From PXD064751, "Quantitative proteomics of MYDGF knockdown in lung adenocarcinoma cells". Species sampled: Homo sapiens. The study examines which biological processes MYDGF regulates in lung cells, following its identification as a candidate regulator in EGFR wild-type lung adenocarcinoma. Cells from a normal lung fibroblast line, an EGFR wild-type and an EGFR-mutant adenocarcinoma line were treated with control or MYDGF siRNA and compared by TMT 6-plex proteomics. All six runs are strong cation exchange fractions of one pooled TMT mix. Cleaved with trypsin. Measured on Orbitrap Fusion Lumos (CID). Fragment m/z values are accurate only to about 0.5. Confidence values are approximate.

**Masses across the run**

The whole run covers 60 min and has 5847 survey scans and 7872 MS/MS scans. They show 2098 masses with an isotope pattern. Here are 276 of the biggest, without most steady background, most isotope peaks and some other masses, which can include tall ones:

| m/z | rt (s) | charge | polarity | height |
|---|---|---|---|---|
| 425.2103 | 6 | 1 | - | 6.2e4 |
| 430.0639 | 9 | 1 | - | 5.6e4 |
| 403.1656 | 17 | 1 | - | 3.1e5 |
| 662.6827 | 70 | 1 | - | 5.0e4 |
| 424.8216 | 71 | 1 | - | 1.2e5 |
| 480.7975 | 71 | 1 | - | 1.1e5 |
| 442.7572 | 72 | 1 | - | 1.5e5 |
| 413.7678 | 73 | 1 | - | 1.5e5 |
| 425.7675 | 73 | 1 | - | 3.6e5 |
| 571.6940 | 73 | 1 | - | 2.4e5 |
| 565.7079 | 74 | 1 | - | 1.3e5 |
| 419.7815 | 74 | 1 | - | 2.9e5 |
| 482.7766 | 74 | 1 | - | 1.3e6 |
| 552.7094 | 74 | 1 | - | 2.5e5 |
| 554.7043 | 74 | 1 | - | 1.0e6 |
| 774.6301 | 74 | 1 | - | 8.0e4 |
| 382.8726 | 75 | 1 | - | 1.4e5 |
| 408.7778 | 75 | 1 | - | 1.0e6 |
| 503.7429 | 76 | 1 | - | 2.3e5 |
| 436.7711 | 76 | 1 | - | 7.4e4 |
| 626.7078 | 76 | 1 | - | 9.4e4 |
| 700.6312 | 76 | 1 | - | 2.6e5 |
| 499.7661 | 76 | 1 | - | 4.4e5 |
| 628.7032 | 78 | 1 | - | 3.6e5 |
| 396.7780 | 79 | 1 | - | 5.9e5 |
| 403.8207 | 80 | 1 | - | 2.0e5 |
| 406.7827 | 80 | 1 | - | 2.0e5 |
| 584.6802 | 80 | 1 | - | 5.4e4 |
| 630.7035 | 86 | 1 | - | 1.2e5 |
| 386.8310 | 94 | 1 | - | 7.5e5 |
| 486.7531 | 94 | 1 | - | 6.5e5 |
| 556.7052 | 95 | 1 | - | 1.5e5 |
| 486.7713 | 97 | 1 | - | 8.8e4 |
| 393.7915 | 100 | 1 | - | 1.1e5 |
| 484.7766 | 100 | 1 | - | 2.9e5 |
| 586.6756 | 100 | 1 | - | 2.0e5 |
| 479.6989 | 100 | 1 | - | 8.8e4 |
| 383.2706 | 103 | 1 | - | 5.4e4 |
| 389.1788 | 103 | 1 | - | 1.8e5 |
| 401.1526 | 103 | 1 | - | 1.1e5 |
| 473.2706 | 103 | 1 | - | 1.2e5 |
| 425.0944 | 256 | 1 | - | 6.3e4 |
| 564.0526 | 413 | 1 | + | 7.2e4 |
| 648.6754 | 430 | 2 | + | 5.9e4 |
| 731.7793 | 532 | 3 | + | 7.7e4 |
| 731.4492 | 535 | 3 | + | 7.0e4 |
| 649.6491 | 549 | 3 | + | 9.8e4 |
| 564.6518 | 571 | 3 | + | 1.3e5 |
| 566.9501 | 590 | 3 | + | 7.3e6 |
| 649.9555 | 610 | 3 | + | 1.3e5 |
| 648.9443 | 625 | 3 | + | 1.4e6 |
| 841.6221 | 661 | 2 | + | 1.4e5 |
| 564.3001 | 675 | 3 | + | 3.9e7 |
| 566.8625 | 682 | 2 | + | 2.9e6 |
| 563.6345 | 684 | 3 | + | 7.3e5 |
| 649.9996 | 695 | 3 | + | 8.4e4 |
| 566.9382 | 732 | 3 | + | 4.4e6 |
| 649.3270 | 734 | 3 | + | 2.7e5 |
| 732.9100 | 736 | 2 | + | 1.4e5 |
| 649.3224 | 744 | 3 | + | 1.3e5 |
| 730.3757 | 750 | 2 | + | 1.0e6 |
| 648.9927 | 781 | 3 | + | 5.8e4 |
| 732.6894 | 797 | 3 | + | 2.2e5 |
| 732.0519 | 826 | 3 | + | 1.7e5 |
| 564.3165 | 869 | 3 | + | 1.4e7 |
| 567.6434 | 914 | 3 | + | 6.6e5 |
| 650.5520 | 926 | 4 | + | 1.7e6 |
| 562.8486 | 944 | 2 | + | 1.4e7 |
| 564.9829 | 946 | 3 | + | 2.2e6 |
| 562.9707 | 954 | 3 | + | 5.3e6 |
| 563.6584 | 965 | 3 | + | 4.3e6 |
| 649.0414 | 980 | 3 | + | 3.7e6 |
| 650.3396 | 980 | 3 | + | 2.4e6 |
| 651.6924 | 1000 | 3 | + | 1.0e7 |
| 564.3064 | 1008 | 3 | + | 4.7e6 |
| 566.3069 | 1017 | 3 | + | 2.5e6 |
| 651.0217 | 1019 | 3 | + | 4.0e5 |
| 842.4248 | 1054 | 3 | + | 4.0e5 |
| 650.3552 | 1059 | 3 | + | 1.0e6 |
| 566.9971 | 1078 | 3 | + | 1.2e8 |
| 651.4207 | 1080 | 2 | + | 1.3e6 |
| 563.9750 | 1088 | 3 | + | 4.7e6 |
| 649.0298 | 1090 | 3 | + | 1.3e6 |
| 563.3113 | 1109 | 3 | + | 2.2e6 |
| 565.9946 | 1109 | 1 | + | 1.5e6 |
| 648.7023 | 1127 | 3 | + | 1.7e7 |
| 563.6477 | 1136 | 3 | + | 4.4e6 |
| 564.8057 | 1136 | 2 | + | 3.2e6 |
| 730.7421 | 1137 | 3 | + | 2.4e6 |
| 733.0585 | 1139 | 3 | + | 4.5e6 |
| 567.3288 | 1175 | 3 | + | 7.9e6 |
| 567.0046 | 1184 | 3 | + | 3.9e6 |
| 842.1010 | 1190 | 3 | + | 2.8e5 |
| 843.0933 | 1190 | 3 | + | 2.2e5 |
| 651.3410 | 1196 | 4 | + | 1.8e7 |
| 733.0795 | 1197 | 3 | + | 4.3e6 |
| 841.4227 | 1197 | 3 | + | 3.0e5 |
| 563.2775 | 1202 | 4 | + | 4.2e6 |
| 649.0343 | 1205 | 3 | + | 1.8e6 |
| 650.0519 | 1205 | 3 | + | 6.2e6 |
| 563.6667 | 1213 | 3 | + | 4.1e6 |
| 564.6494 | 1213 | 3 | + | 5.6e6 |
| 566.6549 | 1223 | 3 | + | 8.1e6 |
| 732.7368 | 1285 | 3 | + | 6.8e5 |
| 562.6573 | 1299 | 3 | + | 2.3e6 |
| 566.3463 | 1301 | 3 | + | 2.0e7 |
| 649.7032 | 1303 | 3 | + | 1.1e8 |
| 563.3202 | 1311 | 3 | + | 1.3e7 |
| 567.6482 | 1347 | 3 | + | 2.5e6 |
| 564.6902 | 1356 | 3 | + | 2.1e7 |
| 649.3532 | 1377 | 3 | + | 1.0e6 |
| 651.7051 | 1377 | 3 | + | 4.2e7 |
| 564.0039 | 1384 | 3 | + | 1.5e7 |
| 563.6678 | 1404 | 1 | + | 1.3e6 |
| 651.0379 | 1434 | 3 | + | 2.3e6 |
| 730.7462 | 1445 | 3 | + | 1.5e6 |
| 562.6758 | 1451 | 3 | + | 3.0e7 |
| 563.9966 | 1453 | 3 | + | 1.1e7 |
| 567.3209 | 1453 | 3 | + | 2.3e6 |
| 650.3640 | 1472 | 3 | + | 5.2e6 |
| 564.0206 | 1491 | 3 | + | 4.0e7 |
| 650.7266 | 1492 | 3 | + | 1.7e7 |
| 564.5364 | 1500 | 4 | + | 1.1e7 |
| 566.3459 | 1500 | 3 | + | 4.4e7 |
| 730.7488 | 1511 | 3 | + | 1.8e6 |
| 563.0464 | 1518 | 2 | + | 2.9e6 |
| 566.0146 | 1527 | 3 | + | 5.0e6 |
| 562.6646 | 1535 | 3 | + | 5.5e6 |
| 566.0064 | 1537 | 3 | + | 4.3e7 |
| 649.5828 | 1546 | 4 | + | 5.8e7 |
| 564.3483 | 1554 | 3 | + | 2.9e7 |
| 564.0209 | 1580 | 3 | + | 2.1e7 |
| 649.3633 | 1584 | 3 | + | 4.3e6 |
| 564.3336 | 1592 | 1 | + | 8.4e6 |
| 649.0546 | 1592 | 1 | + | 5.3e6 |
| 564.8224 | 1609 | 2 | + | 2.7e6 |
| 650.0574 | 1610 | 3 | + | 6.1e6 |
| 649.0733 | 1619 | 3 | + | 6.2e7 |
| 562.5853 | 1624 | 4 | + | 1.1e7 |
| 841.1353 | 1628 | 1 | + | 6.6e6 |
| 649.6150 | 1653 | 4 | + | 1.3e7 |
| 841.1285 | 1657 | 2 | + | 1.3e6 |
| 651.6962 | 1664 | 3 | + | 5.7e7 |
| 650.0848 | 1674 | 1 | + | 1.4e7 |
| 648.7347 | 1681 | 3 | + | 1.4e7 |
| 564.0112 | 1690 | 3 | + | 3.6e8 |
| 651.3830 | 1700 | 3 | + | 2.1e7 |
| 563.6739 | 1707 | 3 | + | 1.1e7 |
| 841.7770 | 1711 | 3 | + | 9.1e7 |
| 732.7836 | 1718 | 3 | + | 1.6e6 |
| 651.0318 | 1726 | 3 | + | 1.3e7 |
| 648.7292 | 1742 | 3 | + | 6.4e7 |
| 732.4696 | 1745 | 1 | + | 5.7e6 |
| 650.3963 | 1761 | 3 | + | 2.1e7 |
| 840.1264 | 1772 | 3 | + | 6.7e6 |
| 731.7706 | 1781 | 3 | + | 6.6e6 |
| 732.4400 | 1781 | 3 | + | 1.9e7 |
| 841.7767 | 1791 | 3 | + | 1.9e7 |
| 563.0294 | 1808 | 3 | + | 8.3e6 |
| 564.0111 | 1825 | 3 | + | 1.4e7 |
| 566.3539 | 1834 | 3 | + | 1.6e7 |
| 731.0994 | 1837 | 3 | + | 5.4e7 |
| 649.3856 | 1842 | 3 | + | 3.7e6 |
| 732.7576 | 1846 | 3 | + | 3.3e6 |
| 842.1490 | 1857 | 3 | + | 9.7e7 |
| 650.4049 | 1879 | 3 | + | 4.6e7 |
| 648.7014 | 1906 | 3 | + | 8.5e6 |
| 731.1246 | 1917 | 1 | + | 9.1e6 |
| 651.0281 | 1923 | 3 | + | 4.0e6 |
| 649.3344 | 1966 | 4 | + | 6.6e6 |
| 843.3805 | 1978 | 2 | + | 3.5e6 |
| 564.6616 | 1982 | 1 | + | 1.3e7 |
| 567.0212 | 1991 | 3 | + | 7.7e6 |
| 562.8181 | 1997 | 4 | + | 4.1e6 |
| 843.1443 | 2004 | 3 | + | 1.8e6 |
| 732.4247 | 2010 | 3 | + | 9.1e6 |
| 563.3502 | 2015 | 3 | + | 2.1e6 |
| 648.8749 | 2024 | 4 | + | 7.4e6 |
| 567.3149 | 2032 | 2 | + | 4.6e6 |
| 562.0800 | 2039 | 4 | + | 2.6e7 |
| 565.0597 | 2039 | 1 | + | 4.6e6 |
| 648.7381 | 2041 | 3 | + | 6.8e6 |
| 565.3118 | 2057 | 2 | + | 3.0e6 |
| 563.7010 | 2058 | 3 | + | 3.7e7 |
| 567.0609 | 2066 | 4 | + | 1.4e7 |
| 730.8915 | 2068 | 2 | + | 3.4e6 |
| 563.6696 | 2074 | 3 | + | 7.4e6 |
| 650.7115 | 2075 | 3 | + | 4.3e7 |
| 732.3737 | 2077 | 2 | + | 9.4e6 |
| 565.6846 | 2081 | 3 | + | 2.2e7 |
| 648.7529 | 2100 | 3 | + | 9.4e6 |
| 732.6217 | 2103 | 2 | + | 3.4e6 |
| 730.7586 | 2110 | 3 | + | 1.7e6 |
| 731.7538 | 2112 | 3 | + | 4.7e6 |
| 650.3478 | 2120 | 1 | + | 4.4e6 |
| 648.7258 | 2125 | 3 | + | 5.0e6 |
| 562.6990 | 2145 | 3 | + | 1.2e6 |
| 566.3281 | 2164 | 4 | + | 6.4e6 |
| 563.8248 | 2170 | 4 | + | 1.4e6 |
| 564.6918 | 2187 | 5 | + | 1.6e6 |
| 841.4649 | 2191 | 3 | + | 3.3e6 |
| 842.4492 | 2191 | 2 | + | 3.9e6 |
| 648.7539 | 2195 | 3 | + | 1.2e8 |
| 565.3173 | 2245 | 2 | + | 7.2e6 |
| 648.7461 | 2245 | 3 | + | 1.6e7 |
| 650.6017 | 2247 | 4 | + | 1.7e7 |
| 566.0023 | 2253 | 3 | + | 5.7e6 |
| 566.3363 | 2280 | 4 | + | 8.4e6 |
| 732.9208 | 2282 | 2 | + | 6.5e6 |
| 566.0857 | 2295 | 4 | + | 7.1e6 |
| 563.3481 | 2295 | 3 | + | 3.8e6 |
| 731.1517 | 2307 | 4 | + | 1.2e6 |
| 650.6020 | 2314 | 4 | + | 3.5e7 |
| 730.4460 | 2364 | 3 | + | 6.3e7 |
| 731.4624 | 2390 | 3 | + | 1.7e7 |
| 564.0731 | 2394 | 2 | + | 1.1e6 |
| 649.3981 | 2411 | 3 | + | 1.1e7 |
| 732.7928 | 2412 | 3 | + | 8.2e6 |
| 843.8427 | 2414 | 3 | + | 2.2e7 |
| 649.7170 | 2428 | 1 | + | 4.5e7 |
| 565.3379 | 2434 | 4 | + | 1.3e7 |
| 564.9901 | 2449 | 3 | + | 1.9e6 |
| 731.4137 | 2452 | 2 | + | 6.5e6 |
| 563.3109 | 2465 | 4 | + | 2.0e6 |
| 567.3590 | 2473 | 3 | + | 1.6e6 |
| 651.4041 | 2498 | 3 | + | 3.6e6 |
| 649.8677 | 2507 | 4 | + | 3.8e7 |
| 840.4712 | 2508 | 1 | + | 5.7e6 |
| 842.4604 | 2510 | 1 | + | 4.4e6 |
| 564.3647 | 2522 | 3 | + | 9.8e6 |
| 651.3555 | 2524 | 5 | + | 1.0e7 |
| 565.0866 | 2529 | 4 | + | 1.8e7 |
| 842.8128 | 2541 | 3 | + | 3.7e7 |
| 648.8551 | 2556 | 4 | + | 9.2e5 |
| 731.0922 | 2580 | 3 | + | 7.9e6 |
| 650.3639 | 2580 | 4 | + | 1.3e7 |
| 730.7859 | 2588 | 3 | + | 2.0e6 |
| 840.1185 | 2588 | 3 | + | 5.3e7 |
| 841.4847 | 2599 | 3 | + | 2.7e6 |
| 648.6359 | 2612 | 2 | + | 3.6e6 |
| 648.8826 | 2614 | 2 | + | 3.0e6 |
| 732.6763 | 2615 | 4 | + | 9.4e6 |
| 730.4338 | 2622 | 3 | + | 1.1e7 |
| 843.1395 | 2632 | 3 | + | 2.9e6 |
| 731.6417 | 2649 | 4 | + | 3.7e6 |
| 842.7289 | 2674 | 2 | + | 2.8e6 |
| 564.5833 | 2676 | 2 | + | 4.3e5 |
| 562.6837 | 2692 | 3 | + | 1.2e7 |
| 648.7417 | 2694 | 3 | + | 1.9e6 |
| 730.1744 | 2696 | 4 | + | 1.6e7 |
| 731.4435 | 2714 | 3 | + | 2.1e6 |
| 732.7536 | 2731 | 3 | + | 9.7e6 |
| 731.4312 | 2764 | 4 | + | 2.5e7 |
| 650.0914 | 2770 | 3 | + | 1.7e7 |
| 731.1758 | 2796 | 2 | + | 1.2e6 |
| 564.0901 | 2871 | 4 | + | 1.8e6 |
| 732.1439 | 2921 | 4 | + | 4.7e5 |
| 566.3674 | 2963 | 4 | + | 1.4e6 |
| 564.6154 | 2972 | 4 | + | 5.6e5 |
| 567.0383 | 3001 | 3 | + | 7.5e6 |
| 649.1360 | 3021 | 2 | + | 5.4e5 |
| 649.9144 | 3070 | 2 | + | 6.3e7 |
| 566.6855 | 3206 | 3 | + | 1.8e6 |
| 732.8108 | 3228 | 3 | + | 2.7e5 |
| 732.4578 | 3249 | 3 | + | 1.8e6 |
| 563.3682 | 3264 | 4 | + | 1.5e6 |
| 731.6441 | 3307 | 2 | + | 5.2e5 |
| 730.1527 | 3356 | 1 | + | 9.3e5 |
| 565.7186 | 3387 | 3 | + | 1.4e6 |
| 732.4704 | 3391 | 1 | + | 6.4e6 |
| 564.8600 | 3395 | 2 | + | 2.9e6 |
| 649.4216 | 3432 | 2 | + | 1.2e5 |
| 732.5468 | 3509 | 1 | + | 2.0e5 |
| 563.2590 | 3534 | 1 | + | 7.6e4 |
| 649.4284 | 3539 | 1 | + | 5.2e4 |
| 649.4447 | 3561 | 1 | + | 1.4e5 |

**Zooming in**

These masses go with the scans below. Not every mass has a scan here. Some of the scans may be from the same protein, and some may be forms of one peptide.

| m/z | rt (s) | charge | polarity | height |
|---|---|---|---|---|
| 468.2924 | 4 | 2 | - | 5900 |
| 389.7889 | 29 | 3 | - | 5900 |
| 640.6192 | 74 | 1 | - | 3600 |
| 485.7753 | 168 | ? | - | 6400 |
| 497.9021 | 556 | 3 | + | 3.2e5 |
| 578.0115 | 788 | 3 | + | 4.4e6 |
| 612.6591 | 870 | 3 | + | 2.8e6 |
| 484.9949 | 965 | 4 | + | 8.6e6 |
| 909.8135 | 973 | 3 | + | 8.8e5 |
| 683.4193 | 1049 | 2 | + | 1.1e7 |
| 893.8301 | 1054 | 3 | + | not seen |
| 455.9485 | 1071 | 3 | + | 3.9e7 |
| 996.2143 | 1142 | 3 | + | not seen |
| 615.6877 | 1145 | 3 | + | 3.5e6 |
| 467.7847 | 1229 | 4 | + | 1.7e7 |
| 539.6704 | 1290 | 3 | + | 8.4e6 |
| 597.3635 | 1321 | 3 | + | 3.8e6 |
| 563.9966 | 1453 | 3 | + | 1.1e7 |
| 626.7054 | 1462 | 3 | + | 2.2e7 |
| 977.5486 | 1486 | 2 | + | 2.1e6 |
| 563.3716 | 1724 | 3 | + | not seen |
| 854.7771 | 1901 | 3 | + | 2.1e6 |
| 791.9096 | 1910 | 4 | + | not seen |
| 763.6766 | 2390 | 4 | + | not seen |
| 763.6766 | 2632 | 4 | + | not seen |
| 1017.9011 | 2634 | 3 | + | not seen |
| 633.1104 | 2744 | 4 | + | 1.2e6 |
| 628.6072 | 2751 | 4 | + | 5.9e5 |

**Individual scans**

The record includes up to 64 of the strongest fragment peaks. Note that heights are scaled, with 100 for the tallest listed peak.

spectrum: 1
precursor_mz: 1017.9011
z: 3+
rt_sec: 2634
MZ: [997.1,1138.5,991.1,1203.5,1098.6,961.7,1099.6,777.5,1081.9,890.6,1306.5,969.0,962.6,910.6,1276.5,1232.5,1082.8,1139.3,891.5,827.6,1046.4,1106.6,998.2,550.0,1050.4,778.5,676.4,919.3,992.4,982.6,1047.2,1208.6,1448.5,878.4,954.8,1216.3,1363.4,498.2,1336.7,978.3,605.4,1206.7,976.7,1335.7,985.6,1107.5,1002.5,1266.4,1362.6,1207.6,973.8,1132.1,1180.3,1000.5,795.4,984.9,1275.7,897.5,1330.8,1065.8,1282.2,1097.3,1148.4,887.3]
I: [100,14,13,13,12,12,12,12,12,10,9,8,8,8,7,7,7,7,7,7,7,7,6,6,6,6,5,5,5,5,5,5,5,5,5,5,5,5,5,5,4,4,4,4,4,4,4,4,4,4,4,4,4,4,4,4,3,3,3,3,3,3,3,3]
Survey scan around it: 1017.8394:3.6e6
Fragment assignments: 605.4 y3 +TQK[TMT6plex] | 777.5 y5 +TA | 890.6 y6 +I | 961.7 y7 +A | 1098.6 y8 +H | 1206.7 b9 | 1335.7 b10 +E | 1081.9 b18(2+) | 1138.5 b19(2+) +I | 969.0 b16-17(2+) or b16-18(2+) | 778.5 y5 iso1 | 891.5 y6 iso1 | 962.6 y7 iso1 | 1207.6 b9 iso1
Possible identities:
* [TMT6plex]-VIHD[Dehydrated]NFGIVEGLM[Oxidation]TTVHAITATQK[TMT6plex] (0.70)
* something unlisted (0.30)

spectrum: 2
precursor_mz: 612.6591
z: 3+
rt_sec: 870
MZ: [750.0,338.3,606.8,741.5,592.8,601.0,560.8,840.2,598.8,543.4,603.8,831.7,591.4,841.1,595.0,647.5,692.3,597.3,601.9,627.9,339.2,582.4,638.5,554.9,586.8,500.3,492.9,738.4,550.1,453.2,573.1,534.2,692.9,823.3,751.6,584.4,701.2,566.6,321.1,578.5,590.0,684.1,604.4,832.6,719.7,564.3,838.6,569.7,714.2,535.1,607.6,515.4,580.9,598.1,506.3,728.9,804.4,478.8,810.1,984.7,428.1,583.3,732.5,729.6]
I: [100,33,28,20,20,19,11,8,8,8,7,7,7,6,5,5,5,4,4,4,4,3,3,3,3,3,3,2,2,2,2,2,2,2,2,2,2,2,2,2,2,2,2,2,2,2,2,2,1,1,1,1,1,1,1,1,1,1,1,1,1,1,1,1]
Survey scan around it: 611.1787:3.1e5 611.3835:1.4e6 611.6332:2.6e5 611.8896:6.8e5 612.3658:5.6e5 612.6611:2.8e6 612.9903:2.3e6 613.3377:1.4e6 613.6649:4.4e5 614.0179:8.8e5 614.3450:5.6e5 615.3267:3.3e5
Fragment assignments: 338.3 y2 +YR | 453.2 y3 +D | 582.4 y4 +E | 738.4 y5 +R | 647.5 y10(2+) | 543.4 b3 +[TMT6plex]-AIE | 492.9 b7(2+) | 550.1 b8(2+) +N | 627.9 b9(2+) +R | 750.0 b11(2+) +ED | 831.7 b12(2+) +Y | 606.8 precursor-18(3+) | 583.3 y4 iso1
Possible identities:
* [TMT6plex]-AIEVGRENREDYR (0.99)

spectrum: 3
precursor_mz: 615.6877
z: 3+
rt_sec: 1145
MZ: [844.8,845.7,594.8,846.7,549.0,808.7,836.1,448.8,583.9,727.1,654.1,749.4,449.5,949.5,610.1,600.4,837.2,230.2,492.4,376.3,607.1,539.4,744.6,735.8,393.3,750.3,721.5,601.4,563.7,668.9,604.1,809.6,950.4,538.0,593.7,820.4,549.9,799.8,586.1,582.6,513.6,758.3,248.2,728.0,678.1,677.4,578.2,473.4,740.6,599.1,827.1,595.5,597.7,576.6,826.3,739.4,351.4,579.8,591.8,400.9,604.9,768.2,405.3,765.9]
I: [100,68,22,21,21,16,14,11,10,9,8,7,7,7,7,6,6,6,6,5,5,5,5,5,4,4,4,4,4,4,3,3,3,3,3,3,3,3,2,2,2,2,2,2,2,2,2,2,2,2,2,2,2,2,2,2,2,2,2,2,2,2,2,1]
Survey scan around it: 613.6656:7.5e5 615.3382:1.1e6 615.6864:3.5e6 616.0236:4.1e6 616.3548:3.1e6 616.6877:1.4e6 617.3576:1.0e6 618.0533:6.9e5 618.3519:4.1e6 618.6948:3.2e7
Fragment assignments: 376.3 y1 +K[TMT6plex] | 539.4 y2 +Y | 448.8 y3(2+) +K[TMT6plex] | 513.6 y4(2+) +E | 549.0 y5(2+) +A | 727.1 y8(2+) +VQE | 393.3 b1 +[TMT6plex]-M[Dioxidation] | 492.4 b2 +V | 749.4 b4 +QE | 820.4 b5 +A | 949.5 b6 +E | 750.3 b4 iso1 | 950.4 b6 iso1
Possible identities:
* [TMT6plex]-M[Dioxidation]VQEAEK[TMT6plex]YK[TMT6plex] (0.90)

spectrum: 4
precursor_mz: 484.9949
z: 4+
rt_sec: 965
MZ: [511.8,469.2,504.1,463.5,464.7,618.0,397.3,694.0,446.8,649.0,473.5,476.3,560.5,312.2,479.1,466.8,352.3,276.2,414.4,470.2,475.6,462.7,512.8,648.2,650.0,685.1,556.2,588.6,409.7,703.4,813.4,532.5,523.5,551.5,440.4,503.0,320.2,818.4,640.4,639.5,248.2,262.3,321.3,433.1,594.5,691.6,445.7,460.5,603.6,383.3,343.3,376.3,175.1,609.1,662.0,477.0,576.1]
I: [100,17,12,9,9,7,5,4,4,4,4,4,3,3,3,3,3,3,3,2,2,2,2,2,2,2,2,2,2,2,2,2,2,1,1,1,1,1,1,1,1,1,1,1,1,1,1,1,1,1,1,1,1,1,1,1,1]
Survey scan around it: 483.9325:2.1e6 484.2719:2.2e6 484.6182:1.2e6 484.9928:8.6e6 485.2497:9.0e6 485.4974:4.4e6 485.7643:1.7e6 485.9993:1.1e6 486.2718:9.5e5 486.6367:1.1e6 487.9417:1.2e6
Fragment assignments: 312.2 y2 +HR | 352.3 y5(2+) +M[Oxidation]ED | 694.0 y12(2+) | 414.4 b2 +[TMT6plex]-LA | 276.2 b3(2+) +H | 446.8 b7(2+) | 504.1 b8(2+) +N | 560.5 b9(2+) +L | 618.0 b10(2+) +D
Possible identities:
* [TMT6plex]-LAHGGQVNLDM[Oxidation]EDHR (0.99)

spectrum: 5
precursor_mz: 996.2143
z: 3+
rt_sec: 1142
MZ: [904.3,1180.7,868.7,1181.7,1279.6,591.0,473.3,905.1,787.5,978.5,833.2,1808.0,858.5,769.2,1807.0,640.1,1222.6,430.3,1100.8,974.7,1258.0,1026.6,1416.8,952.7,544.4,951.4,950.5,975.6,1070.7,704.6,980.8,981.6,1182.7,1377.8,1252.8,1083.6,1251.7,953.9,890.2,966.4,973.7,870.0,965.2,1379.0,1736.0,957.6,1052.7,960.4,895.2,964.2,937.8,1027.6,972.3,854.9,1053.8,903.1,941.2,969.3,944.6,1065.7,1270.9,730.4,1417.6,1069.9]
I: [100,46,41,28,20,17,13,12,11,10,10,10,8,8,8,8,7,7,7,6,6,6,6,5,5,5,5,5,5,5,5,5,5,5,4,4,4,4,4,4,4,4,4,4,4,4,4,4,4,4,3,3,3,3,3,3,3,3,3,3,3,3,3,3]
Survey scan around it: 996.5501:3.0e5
Fragment assignments: 473.3 y2 +PK[TMT6plex] | 544.4 y3 +A | 730.4 y5 +GE | 787.5 y6 +G | 858.5 y7 +A | 1026.6 y9 +PA | 1083.6 y10 +G | 1180.7 y11 +P | 591.0 y11(2+) | 1251.7 y12 +A | 854.9 y16(2+) | 1279.6 y22(2+) | 430.3 b2 +[TMT6plex]-AE | 1052.7 b6 | 640.1 b8(2+) +PE | 704.6 b9(2+) +Q[Deamidated] | 769.2 b10(2+) +E | 833.2 b11(2+) +Q | 1736.0 b12 +A | 868.7 b12(2+) | 1807.0 b13 +A | 904.3 b13(2+) | 952.7 b14(2+) +P | 1100.8 b18(2+) | 1027.6 y9 iso1 | 1181.7 y11 iso1 | 1808.0 b13 iso1
Possible identities:
* [TMT6plex]-AEPPK[TMT6plex]APEQ[Deamidated]EQAAPGPAAGGEAPK[TMT6plex] (0.75)
* [TMT6plex]-AEPPK[TMT6plex]APEQEQ[Deamidated]AAPGPAAGGEAPK[TMT6plex] (0.20)

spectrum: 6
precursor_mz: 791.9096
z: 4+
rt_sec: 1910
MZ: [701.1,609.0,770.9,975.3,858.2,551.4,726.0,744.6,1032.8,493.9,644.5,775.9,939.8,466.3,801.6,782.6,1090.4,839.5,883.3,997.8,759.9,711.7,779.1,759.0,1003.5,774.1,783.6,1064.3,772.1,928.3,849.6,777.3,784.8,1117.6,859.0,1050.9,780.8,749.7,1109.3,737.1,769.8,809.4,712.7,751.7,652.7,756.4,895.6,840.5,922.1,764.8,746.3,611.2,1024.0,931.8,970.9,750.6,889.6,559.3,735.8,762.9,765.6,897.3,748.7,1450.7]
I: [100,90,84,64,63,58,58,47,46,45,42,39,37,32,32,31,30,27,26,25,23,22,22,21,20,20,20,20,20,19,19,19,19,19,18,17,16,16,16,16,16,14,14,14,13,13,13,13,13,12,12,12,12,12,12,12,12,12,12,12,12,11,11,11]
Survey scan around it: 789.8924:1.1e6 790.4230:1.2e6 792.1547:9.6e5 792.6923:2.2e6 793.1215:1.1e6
Fragment assignments: 466.3 y6(2+) | 559.3 y8(2+) +AD | 652.7 y9(2+) +W | 701.1 y10(2+) +P | 744.6 y11(2+) +S | 801.6 y12(2+) +N | 858.2 y13(2+) +L | 939.8 y14(2+) +Y | 975.3 y15(2+) +A | 1032.8 y16(2+) +D | 1090.4 y17(2+) +D | 889.6 y21(3+) | 493.9 b6(2+) | 551.4 b7(2+) +D | 609.0 b8(2+) +D | 644.5 b9(2+) +A | 1450.7 b10 +Y | 726.0 b10(2+) | 782.6 b11(2+) +L | 839.5 b12(2+) +N | 997.8 b22(3+) | 931.8 b14(2+) or y6 | 1117.6 y8 or b17(2+)
Possible identities:
* [TMT6plex]-RLEENDDDAYLNSPWADNTALK[TMT6plex]R (0.99)

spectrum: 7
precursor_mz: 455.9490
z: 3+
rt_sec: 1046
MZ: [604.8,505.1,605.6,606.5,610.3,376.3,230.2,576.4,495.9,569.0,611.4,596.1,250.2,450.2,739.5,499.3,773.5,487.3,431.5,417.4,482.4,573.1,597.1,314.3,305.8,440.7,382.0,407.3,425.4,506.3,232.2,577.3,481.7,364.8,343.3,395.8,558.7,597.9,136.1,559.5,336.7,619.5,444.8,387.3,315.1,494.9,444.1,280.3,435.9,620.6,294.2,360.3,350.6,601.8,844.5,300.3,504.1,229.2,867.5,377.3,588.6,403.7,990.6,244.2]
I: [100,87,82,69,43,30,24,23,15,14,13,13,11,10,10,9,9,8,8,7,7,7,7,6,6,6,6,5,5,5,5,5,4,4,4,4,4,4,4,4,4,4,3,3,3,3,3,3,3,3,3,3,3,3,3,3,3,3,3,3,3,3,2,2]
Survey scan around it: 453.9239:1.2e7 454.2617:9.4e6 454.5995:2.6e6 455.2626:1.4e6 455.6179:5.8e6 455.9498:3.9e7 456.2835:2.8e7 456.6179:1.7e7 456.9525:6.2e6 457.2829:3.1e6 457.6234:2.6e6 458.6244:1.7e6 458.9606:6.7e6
Fragment assignments: 376.3 y1 +K[TMT6plex] | 576.4 y3 +AE | 739.5 y4 +Y | 867.5 y5 +Q | 343.3 b1 +[TMT6plex]-L | 499.3 b2 +R | 250.2 b2(2+) | 395.8 b4(2+) +QY | 431.5 b5(2+) +A | 990.6 b6 +E | 495.9 b6(2+) | 610.3 b3-17 | 773.5 b4-17 | 450.2 precursor-18(3+) | 136.1 Imm-Y | 377.3 y1 iso1 | 577.3 y3 iso1 | 611.4 b3-17 iso1
Possible identities:
* [TMT6plex]-LRQYAEK[TMT6plex] (0.99)

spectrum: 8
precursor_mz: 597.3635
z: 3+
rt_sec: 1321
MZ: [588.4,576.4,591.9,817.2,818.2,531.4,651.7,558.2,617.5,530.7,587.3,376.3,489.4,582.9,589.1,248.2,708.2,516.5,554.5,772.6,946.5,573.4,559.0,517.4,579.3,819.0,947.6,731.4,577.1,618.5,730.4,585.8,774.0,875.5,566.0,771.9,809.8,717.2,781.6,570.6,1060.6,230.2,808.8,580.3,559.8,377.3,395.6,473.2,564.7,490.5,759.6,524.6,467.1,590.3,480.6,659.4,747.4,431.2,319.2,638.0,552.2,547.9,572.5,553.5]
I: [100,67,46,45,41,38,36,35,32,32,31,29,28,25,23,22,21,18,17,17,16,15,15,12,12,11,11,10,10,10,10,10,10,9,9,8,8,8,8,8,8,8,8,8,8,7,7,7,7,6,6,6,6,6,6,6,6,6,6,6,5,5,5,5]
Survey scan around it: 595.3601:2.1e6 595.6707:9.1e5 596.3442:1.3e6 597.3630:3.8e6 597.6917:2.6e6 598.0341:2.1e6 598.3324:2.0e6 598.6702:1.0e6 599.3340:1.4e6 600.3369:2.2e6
Fragment assignments: 376.3 y1 +K[TMT6plex] | 489.4 y2 +I | 617.5 y3 +Q | 747.4 b4 | 431.2 b5(2+) +N | 467.1 b6(2+) +A | 1060.6 b7 +Q | 530.7 b7(2+) | 587.3 b8(2+) +I | 651.7 b9(2+) +Q | 708.2 b10(2+) +I | 730.4 y4 or b4-17 | 377.3 y1 iso1 | 490.5 y2 iso1 | 618.5 y3 iso1
Possible identities:
* [TMT6plex]-RPYTNAQIQIK[TMT6plex] (0.99)

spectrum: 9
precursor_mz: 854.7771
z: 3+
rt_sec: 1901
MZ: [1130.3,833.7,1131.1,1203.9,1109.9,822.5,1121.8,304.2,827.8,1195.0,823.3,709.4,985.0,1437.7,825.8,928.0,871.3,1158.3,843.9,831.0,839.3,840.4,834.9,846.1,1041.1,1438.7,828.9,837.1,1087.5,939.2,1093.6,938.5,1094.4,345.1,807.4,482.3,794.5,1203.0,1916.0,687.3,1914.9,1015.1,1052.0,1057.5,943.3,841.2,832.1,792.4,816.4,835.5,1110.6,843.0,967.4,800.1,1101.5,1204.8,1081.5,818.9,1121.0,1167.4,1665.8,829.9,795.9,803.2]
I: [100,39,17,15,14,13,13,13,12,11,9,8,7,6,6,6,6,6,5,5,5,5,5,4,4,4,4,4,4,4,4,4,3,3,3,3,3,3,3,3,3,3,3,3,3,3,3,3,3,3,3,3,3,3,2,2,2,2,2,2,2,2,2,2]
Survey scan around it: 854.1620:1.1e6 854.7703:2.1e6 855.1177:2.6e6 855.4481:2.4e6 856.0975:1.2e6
Fragment assignments: 304.2 y2 +ER | 687.3 y6 | 1041.1 y19(2+) | 1109.9 y20(2+) +H | 345.1 b1 +[TMT6plex]-D | 482.3 b2 +H | 709.4 b4 +IN | 967.4 b16(2+) | 1130.3 b19(2+) +PND | 1195.0 b20(2+) +E | 822.5 b5 or y15(2+)
Possible identities:
* [TMT6plex]-DHINLPGFSGQNPLRGPNDER (0.99)

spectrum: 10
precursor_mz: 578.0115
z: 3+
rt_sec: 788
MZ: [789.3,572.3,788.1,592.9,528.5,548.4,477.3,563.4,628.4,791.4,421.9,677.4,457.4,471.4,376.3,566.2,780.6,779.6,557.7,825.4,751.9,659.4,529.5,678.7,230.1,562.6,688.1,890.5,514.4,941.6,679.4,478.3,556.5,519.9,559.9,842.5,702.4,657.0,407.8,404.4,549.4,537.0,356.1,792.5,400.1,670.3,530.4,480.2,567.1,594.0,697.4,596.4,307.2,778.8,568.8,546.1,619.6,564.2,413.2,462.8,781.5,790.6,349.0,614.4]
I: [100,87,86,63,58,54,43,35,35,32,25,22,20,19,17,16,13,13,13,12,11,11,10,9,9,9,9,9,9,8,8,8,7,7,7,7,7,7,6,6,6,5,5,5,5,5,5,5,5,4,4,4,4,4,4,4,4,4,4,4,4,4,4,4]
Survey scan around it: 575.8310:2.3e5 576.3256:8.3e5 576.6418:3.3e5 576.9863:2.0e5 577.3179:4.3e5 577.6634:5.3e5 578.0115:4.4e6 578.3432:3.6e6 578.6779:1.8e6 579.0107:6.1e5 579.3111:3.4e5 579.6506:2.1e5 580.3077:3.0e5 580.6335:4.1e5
Fragment assignments: 376.3 y1 +K[TMT6plex] | 477.3 y2 +T | 548.4 y3 +A | 677.4 y4 +E | 791.4 y5 +N | 890.5 y6 +V | 702.4 y10(2+) | 307.2 b3(2+) +[TMT6plex]-VRQ | 842.5 b5 +TQ | 421.9 b5(2+) | 941.6 b6 +V | 471.4 b6(2+) | 528.5 b7(2+) +N | 592.9 b8(2+) +E | 628.4 b9(2+) +A | 678.7 b10(2+) +T | 659.4 y4-18 | 596.4 b3-17 | 697.4 b4-17 | 457.4 a2 | 572.3 precursor-18(3+) | 478.3 y2 iso1 | 549.4 y3 iso1 | 792.5 y5 iso1
Possible identities:
* [TMT6plex]-VRQTQVNEATK[TMT6plex] (0.99)

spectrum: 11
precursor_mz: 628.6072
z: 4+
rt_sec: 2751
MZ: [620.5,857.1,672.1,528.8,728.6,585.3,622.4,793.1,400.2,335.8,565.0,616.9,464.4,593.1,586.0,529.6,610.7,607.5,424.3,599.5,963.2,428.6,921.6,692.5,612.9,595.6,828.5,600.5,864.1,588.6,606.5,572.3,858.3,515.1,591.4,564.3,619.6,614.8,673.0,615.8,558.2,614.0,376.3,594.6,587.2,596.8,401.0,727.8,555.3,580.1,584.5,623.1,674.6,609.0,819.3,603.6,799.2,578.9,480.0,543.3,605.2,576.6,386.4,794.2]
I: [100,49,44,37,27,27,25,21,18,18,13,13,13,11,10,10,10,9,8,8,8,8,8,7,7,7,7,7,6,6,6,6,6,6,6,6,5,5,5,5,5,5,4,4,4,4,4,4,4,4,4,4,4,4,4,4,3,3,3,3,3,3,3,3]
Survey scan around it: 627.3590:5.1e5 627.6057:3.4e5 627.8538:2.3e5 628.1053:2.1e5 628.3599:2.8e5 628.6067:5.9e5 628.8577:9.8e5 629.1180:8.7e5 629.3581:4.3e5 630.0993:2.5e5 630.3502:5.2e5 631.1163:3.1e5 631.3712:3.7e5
Fragment assignments: 376.3 y1 +K[TMT6plex] | 565.0 y8(2+) | 622.4 y9(2+) +D | 672.1 y10(2+) +V | 728.6 y11(2+) +L | 793.1 y12(2+) +E | 857.1 y14(2+) +GA | 921.6 y15(2+) +E | 963.2 y16(2+) +T[Dehydrated] | 424.3 b2 +[TMT6plex]-GH | 335.8 b4(2+) +YT[Dehydrated] | 799.2 b5 +E | 400.2 b5(2+) | 464.4 b7(2+) +GA | 528.8 b8(2+) +E | 585.3 b9(2+) +L
Possible identities:
* [TMT6plex]-GHYT[Dehydrated]EGAELVDAVLDVVRK[TMT6plex] (0.80)
* [TMT6plex]-GHYTE[Dehydrated]GAELVDAVLDVVRK[TMT6plex] (0.05)

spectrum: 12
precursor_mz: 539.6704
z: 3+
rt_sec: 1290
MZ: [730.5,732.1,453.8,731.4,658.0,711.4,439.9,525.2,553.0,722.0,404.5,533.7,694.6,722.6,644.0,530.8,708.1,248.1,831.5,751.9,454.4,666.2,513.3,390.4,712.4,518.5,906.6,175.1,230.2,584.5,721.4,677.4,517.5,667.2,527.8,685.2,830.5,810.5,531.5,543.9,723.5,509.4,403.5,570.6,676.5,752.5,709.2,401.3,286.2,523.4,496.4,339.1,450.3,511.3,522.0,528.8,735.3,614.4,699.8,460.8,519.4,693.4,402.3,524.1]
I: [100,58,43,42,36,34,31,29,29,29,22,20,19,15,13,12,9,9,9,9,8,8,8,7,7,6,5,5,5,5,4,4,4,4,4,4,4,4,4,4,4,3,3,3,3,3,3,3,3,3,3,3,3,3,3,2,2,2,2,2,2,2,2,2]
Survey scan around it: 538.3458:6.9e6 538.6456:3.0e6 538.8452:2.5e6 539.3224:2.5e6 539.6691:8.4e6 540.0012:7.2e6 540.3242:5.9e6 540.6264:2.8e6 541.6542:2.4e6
Fragment assignments: 175.1 y1 +R | 513.3 y4 +PIQ | 614.4 y5 +T | 711.4 y6 +P | 810.5 y7 +V | 584.5 y8(2+) +K[TMT6plex] | 450.3 b2 +[TMT6plex]-GY | 404.5 b3(2+) +K[TMT6plex] | 906.6 b4 +V | 453.8 b4(2+) | 553.0 b6(2+) +PT | 658.0 b8(2+) +PI | 722.0 b9(2+) +Q | 533.7 precursor-18(3+) | 712.4 y6 iso1
Possible identities:
* [TMT6plex]-GYK[TMT6plex]VPTPIQR (0.99)

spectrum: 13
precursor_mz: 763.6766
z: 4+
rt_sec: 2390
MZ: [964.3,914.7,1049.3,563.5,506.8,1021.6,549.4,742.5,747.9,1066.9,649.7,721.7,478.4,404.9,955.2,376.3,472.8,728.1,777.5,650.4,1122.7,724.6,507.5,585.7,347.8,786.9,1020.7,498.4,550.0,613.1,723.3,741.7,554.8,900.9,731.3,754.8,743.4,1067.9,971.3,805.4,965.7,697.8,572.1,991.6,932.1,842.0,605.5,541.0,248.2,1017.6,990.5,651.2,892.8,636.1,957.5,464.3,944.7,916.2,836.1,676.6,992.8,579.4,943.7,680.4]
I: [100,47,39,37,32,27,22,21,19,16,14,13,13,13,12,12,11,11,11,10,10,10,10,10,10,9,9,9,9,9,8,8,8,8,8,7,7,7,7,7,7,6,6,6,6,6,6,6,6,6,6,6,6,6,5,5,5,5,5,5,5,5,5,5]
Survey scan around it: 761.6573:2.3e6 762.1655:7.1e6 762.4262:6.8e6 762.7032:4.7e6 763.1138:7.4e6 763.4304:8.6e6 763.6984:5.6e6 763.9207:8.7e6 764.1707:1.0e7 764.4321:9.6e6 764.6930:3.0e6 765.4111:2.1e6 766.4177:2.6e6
Fragment assignments: 376.3 y1 +K[TMT6plex] | 605.5 y3 +TQ | 777.5 y5 +TA | 550.0 y8(2+) +HAI | 914.7 y15(2+) | 964.3 y16(2+) +V | 1020.7 y17(2+) +I | 1049.3 y18(2+) +G | 1122.7 y19(2+) +F | 579.4 b3 +[TMT6plex]-VIH | 347.8 b4(2+) +D | 404.9 b5(2+) +N | 478.4 b6(2+) +F | 506.8 b7(2+) +G | 563.5 b8(2+) +I | 613.1 b9(2+) +V | 836.1 b13(2+) | 721.7 b18(3+) | 943.7 y7-18 | 944.7 y7-17 | 786.9 y20(3+) or b20-18(3+)
Possible identities:
* [TMT6plex]-VIHDNFGIVEGLM[Oxidation]T[Dehydrated]TVHAITATQK[TMT6plex] (0.40)
* [TMT6plex]-VIHDNFGIVEGLM[Oxidation]TT[Dehydrated]VHAITATQK[TMT6plex] (0.15)
* [TMT6plex]-VIHDNFGIVEGLM[Oxidation]TTVHAIT[Dehydrated]ATQK[TMT6plex] (0.15)
* [TMT6plex]-VIHDNFGIVE[Dehydrated]GLM[Oxidation]TTVHAITATQK[TMT6plex] (0.10)
* something unlisted (0.20)

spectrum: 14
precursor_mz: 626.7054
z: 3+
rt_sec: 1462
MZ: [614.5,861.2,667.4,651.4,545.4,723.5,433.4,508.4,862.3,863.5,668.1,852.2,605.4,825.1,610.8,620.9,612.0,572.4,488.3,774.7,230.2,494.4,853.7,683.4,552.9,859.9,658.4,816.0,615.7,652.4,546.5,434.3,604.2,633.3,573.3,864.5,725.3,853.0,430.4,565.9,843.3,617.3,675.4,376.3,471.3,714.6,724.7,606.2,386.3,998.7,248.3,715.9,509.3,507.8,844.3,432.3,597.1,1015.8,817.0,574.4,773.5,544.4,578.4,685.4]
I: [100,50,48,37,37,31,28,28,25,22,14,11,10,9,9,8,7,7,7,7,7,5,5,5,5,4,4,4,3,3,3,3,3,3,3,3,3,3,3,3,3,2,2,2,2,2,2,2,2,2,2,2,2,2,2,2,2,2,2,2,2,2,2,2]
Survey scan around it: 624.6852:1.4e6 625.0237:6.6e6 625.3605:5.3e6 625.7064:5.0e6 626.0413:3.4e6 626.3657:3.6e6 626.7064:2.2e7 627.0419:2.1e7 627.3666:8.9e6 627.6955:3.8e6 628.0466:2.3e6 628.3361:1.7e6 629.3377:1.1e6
Fragment assignments: 376.3 y1 +K[TMT6plex] | 433.4 y2 +G | 651.4 y3 +W[Dioxidation] | 610.8 y6(2+) +K[TMT6plex]PD | 667.4 y7(2+) +L | 774.7 y9(2+) +VD | 430.4 b2 +[TMT6plex]-TV | 545.4 b3 +D | 658.4 b4 +L | 508.4 b5(2+) +K[TMT6plex] | 614.5 b7(2+) +PD | 723.5 b8(2+) +W[Dioxidation] | 633.3 y3-18 | 605.4 b7-18(2+) | 434.3 y2 iso1 | 546.5 b3 iso1 | 652.4 y3 iso1
Possible identities:
* [TMT6plex]-TVDLK[TMT6plex]PDW[Dioxidation]GK[TMT6plex] (0.90)

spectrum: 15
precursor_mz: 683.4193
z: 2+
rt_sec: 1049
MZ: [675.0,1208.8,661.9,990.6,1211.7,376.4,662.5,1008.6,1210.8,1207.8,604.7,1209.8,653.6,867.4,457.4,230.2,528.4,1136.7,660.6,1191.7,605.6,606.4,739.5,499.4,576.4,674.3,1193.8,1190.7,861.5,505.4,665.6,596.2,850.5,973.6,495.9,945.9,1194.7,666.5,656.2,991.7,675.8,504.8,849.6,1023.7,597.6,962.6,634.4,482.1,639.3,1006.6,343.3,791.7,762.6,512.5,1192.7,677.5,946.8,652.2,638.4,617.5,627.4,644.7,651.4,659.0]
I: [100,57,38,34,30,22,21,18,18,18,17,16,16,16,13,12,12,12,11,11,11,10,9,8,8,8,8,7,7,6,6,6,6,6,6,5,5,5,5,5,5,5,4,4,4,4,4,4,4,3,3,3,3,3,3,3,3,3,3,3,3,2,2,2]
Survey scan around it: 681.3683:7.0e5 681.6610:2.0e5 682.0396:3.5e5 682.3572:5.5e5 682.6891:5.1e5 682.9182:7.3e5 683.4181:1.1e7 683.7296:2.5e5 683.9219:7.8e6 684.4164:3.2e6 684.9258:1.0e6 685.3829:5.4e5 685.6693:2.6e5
The same neutral mass as scan 7, in a different charge state and at about the same time. Recurring here: scan 7's b1, b2, b6, y1, y3, y4 and y5.
Fragment assignments: 376.4 y1 +K[TMT6plex] | 505.4 y2 +E | 576.4 y3 +A | 739.5 y4 +Y | 867.4 y5 +Q | 1023.7 y6 +R | 512.5 y6(2+) | 343.3 b1 +[TMT6plex]-L | 499.4 b2 +R | 627.4 b3 +Q | 861.5 b5 +YA | 990.6 b6 +E | 849.6 y5-18 | 850.5 y5-17 | 1006.6 y6-17 | 973.6 b6-17 | 762.6 a4 | 962.6 a6 | 674.3 precursor-18(2+) | 991.7 b6 iso1
Possible identities:
* [TMT6plex]-LRQYAEK[TMT6plex] (0.99)

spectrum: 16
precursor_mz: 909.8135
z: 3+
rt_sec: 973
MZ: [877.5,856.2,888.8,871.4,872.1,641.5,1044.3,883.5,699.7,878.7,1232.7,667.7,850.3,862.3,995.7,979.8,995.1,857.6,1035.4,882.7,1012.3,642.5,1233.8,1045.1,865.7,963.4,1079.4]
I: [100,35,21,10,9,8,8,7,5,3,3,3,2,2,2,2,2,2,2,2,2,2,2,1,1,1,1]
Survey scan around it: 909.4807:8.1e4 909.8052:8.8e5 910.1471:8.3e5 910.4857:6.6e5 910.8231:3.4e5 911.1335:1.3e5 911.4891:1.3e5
Fragment assignments: 641.5 y4 | 699.7 y10(2+) | 1232.7 b10-98 | 877.5 precursor-98(3+) | 642.5 y4 iso1 | 1233.8 b10-98 iso1
Possible identities:
* [TMT6plex]-ATAPQTQHVS[Phospho]PM[Oxidation]RQVEPPAK[TMT6plex] (0.25)
* something unlisted (0.75)

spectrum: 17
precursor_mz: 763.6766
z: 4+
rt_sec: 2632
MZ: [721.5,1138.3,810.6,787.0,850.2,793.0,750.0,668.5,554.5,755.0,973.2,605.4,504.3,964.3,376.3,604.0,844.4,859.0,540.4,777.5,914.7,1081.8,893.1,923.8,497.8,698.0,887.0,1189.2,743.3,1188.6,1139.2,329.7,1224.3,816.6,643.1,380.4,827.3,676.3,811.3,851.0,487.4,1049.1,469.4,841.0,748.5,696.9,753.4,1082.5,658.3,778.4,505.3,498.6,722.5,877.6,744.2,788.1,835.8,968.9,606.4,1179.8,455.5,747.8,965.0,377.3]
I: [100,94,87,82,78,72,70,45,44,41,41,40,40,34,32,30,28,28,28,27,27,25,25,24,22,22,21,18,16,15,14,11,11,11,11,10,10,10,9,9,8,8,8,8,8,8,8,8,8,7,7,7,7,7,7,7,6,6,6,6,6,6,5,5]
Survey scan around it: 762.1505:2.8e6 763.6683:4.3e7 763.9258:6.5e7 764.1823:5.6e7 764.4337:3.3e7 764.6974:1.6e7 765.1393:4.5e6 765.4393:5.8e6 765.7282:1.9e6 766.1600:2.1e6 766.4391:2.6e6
Fragment assignments: 376.3 y1 +K[TMT6plex] | 504.3 y2 +Q | 605.4 y3 +T | 777.5 y5 +TA | 859.0 y14(2+) | 923.8 y15(2+) +E | 973.2 y16(2+) +V | 755.0 y19(3+) +FGI | 469.4 b6(2+) | 497.8 b7(2+) +G | 604.0 b9(2+) +IV | 668.5 b10(2+) +E | 696.9 b11(2+) +G | 753.4 b12(2+) +L | 827.3 b13(2+) +M[Oxidation] | 877.6 b14(2+) +T | 698.0 b17(3+) +TVH | 1081.8 b18(2+) +A | 721.5 b18(3+) | 1138.3 b19(2+) +I | 1224.3 b21(2+) +TA | 816.6 b21(3+) | 893.1 b23(3+) +TQ | 487.4 y2-17 | 914.7 y15-18(2+) | 1049.1 y18-18(2+) | 554.5 b8(2+) or y13(3+) | 676.3 y4 or b4 | 793.0 y20(3+) or b20(3+) | 850.2 b22(3+) or y14-18(2+) | 377.3 y1 iso1 | 505.3 y2 iso1 | 606.4 y3 iso1 | 778.4 y5 iso1
Possible identities:
* [TMT6plex]-VIHD[Dehydrated]NFGIVEGLM[Oxidation]TTVHAITATQK[TMT6plex] (0.70)
* something unlisted (0.30)

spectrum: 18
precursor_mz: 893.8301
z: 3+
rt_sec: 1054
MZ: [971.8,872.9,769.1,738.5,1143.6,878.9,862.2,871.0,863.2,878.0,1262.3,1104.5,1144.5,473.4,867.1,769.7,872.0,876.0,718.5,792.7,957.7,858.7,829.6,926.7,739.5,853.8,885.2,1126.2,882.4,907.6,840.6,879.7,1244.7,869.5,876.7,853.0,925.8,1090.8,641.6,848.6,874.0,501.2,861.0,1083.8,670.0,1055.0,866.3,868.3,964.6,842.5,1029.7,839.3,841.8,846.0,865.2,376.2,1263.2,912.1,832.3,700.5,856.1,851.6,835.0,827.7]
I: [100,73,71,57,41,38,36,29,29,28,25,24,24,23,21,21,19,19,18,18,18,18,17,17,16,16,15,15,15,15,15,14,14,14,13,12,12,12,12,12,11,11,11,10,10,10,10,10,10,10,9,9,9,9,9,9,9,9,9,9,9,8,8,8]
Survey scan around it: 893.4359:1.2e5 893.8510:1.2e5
Fragment assignments: 376.2 y1 +K[TMT6plex] | 473.4 y2 +P | 641.6 y4 +PA | 738.5 y5 +P | 718.5 y10(2+) | 769.1 y11(2+) +T | 862.2 y13(2+) +AD | 1055.0 y17(2+) | 501.2 b3 +[TMT6plex]-EAA | 700.5 b5 +AQ | 829.6 b6 +E | 957.7 b8 +AG | 1143.6 b10 +AD | 1244.7 b11 +T | 878.9 b14(2+) +PGK[TMT6plex] | 971.8 b16(2+) +GE | 1104.5 b19(2+) +PPA | 739.5 y5 iso1 | 1144.5 b10 iso1
Possible identities:
* [TMT6plex]-EAAAQEAGADTPGK[TMT6plex]GEPPAPK[TMT6plex] (0.99)

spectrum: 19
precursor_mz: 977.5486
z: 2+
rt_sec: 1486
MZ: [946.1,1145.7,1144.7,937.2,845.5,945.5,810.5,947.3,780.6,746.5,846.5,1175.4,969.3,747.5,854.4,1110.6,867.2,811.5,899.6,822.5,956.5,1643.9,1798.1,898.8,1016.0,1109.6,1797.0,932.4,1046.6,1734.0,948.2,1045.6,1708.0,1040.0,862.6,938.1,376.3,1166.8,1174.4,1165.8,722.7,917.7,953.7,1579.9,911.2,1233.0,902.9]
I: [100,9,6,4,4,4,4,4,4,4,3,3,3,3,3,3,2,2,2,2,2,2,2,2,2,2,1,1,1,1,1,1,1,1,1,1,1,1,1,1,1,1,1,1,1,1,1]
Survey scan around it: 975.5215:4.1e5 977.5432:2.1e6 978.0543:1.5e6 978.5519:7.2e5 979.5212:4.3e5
Fragment assignments: none
Possible identities: no reliable match

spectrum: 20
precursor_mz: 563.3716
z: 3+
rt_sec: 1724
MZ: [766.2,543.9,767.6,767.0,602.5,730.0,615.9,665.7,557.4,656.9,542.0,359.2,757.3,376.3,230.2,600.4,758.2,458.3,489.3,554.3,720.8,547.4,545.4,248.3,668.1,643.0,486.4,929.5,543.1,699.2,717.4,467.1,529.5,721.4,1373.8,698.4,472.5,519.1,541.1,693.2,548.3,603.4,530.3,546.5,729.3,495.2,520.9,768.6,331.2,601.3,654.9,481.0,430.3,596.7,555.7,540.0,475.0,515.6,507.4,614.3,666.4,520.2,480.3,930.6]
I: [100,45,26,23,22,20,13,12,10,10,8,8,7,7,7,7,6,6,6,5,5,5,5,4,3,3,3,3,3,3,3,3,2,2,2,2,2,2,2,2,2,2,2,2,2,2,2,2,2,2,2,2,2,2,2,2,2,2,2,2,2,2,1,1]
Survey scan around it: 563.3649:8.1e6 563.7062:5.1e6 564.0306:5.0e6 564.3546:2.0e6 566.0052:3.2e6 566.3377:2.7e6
Fragment assignments: 376.3 y1 +K[TMT6plex] | 489.3 y2 +L | 602.5 y3 +L | 717.4 y4 +D | 615.9 y7(2+) +VGK[TMT6plex] | 665.7 y8(2+) +V | 458.3 b2 +[TMT6plex]-EV | 486.4 b5(2+) +VGK[TMT6plex] | 543.9 b6(2+) +D | 600.4 b7(2+) +L | 603.4 y3 iso1
Possible identities:
* [TMT6plex]-EVVGK[TMT6plex]DLLK[TMT6plex] (0.98)

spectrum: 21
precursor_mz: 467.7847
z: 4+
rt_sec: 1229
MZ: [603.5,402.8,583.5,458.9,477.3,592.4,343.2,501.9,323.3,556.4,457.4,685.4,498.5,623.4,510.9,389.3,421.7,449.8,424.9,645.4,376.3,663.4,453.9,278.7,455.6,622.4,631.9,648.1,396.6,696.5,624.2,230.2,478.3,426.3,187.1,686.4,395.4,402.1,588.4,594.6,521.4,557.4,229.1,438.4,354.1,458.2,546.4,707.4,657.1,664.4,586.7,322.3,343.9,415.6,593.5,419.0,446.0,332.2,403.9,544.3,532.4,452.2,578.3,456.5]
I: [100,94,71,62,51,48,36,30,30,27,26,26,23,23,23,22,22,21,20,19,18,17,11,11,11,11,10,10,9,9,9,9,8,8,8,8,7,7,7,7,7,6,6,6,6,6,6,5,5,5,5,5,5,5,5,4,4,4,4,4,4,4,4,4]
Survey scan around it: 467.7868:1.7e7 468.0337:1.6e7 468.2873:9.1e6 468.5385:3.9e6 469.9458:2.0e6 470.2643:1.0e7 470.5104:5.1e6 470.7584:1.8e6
Fragment assignments: 376.3 y1 +K[TMT6plex] | 477.3 y2 +T | 663.4 y4 +GE | 510.9 y5(2+) +K[TMT6plex] | 592.4 y6(2+) +Y | 457.4 b2 +[TMT6plex]-VQ | 556.4 b3 +V | 685.4 b4 +E | 424.9 b5(2+) +Y | 603.5 b6(2+) +K[TMT6plex] | 631.9 b7(2+) +G | 696.5 b8(2+) +E | 588.4 y3-18 | 645.4 y4-18 | 648.1 y7-18(2+) | 458.2 b2 iso1 | 478.3 y2 iso1 | 557.4 b3 iso1 | 664.4 y4 iso1 | 686.4 b4 iso1
Possible identities:
* [TMT6plex]-VQVEYK[TMT6plex]GETK[TMT6plex] (0.99)

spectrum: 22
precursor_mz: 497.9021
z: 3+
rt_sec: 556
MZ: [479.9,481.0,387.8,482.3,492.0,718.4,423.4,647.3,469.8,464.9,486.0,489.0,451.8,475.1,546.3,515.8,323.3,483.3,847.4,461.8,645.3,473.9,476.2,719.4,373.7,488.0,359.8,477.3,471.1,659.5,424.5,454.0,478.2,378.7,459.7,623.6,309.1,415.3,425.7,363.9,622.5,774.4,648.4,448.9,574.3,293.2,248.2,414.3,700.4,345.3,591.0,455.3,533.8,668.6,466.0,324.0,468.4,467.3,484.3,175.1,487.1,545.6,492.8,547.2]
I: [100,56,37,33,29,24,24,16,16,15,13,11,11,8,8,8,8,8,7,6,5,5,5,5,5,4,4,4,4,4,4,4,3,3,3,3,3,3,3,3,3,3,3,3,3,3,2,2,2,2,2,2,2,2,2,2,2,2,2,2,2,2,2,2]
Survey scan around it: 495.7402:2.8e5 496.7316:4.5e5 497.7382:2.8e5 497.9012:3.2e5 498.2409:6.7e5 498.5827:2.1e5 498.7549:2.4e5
Fragment assignments: 175.1 y1 +R | 475.1 y3 +M[Dioxidation]H | 546.3 y4 +A | 647.3 y5 +T | 718.4 y6 +A | 359.8 y6(2+) | 847.4 y7 +E | 574.3 y9(2+) +HY | 345.3 b1 +[TMT6plex]-D | 482.3 b2 +H | 645.3 b3 +Y | 774.4 b4 +E | 387.8 b4(2+) | 423.4 b5(2+) +A | 473.9 b6(2+) +T | 591.0 b8(2+) +AM[Dioxidation] | 659.5 b9(2+) +H | 464.9 b6-18(2+) | 492.0 precursor-18(3+) | 483.3 b2 iso1 | 547.2 y4 iso1 | 648.4 y5 iso1 | 719.4 y6 iso1
Possible identities:
* [TMT6plex]-DHYEATAM[Dioxidation]HR (0.90)

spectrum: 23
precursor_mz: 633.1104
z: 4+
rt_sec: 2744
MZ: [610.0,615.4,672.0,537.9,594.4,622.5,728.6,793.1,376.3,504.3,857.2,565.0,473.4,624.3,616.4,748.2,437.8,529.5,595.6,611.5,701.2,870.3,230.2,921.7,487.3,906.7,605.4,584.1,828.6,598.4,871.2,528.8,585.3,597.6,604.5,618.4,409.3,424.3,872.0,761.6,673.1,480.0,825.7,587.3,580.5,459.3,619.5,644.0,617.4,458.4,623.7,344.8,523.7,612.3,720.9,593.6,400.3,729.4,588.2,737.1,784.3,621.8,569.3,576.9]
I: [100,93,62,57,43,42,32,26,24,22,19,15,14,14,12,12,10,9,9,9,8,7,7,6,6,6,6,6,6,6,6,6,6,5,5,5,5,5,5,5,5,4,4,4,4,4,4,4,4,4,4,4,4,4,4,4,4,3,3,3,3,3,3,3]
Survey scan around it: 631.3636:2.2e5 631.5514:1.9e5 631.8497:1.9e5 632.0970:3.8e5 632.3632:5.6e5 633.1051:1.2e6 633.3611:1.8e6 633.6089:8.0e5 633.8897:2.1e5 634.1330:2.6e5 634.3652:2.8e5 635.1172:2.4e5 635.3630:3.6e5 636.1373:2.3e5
Fragment assignments: 376.3 y1 +K[TMT6plex] | 529.5 y7(2+) | 565.0 y8(2+) +A | 622.5 y9(2+) +D | 672.0 y10(2+) +V | 728.6 y11(2+) +L | 793.1 y12(2+) +E | 857.2 y14(2+) +GA | 921.7 y15(2+) +E | 424.3 b2 +[TMT6plex]-GH | 587.3 b3 +Y | 437.8 b6(2+) +TEG | 473.4 b7(2+) +A | 537.9 b8(2+) +E | 594.4 b9(2+) +L | 644.0 b10(2+) +V | 737.1 b12(2+) +DA | 569.3 b3-18
Possible identities:
* [TMT6plex]-GHYTEGAELVDAVLDVVRK[TMT6plex] (0.99)

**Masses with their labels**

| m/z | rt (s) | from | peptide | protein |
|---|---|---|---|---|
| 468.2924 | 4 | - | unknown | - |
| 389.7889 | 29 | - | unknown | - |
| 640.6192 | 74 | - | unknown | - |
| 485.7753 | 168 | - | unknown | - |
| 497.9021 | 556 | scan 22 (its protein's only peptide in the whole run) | [TMT6plex]-DHYEATAM[Dioxidation]HR | PSMD10 (rests on one peptide) |
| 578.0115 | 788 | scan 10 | [TMT6plex]-VRQTQVNEATK[TMT6plex] | PRPF31 |
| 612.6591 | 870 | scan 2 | [TMT6plex]-AIEVGRENREDYR | STIP1 |
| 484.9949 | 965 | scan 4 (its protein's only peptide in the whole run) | [TMT6plex]-LAHGGQVNLDM[Oxidation]EDHR | NSFL1C (rests on one peptide) |
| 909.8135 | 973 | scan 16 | [TMT6plex]-ATAPQTQHVS[Phospho]PM[Oxidation]RQVEPPAK[TMT6plex] (only a guess) | EEF1D, if the peptide is right |
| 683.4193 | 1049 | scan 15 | [TMT6plex]-LRQYAEK[TMT6plex] | EEF1D |
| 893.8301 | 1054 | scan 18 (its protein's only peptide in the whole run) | [TMT6plex]-EAAAQEAGADTPGK[TMT6plex]GEPPAPK[TMT6plex] | FMNL1 (rests on one peptide) |
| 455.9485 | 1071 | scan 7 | [TMT6plex]-LRQYAEK[TMT6plex] | EEF1D |
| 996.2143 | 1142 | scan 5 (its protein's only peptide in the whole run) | [TMT6plex]-AEPPK[TMT6plex]APEQ[Deamidated]EQAAPGPAAGGEAPK[TMT6plex] (site uncertain) | BASP1 (rests on one peptide) |
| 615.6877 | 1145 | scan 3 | [TMT6plex]-M[Dioxidation]VQEAEK[TMT6plex]YK[TMT6plex] | HSPA8 (or a close relative) |
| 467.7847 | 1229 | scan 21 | [TMT6plex]-VQVEYK[TMT6plex]GETK[TMT6plex] | HSPA8 (or a close relative) |
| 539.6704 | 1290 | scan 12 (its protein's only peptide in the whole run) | [TMT6plex]-GYK[TMT6plex]VPTPIQR | DDX54 (rests on one peptide) |
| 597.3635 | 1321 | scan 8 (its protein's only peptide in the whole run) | [TMT6plex]-RPYTNAQIQIK[TMT6plex] | CDC7 (rests on one peptide) |
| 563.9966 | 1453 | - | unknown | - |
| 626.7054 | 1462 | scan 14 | [TMT6plex]-TVDLK[TMT6plex]PDW[Dioxidation]GK[TMT6plex] | STIP1 |
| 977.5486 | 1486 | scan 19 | unknown | - |
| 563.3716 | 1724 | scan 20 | [TMT6plex]-EVVGK[TMT6plex]DLLK[TMT6plex] | BLVRA |
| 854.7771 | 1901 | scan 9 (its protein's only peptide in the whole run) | [TMT6plex]-DHINLPGFSGQNPLRGPNDER | PNP (rests on one peptide) |
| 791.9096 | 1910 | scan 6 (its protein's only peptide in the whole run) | [TMT6plex]-RLEENDDDAYLNSPWADNTALK[TMT6plex]R | CFAP298 (rests on one peptide) |
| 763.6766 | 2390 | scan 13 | [TMT6plex]-VIHDNFGIVEGLM[Oxidation]T[Dehydrated]TVHAITATQK[TMT6plex] (site uncertain) | GAPDH |
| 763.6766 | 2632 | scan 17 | [TMT6plex]-VIHD[Dehydrated]NFGIVEGLM[Oxidation]TTVHAITATQK[TMT6plex] (uncertain) | GAPDH, if the peptide is right |
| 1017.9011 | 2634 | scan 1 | [TMT6plex]-VIHD[Dehydrated]NFGIVEGLM[Oxidation]TTVHAITATQK[TMT6plex] (uncertain) | GAPDH, if the peptide is right |
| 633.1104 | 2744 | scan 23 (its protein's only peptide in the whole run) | [TMT6plex]-GHYTEGAELVDAVLDVVRK[TMT6plex] | TUBB4A (or a close relative) (rests on one peptide) |
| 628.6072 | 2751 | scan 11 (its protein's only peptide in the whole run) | [TMT6plex]-GHYT[Dehydrated]EGAELVDAVLDVVRK[TMT6plex] (site uncertain) | TUBB4A (or a close relative) (rests on one peptide) |

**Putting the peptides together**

- Scans 2 and 14: 2 peptides of Stress-induced-phosphoprotein 1 (STIP1, P31948). These scans cover residues 64-73 and 285-297 of its 543 residues.
- Scans 3 and 21: 2 peptides of Heat shock cognate 71 kDa protein (HSPA8, P11142). These scans cover residues 103-112 and 518-526 of its 646 residues. Each could also come from a close relative.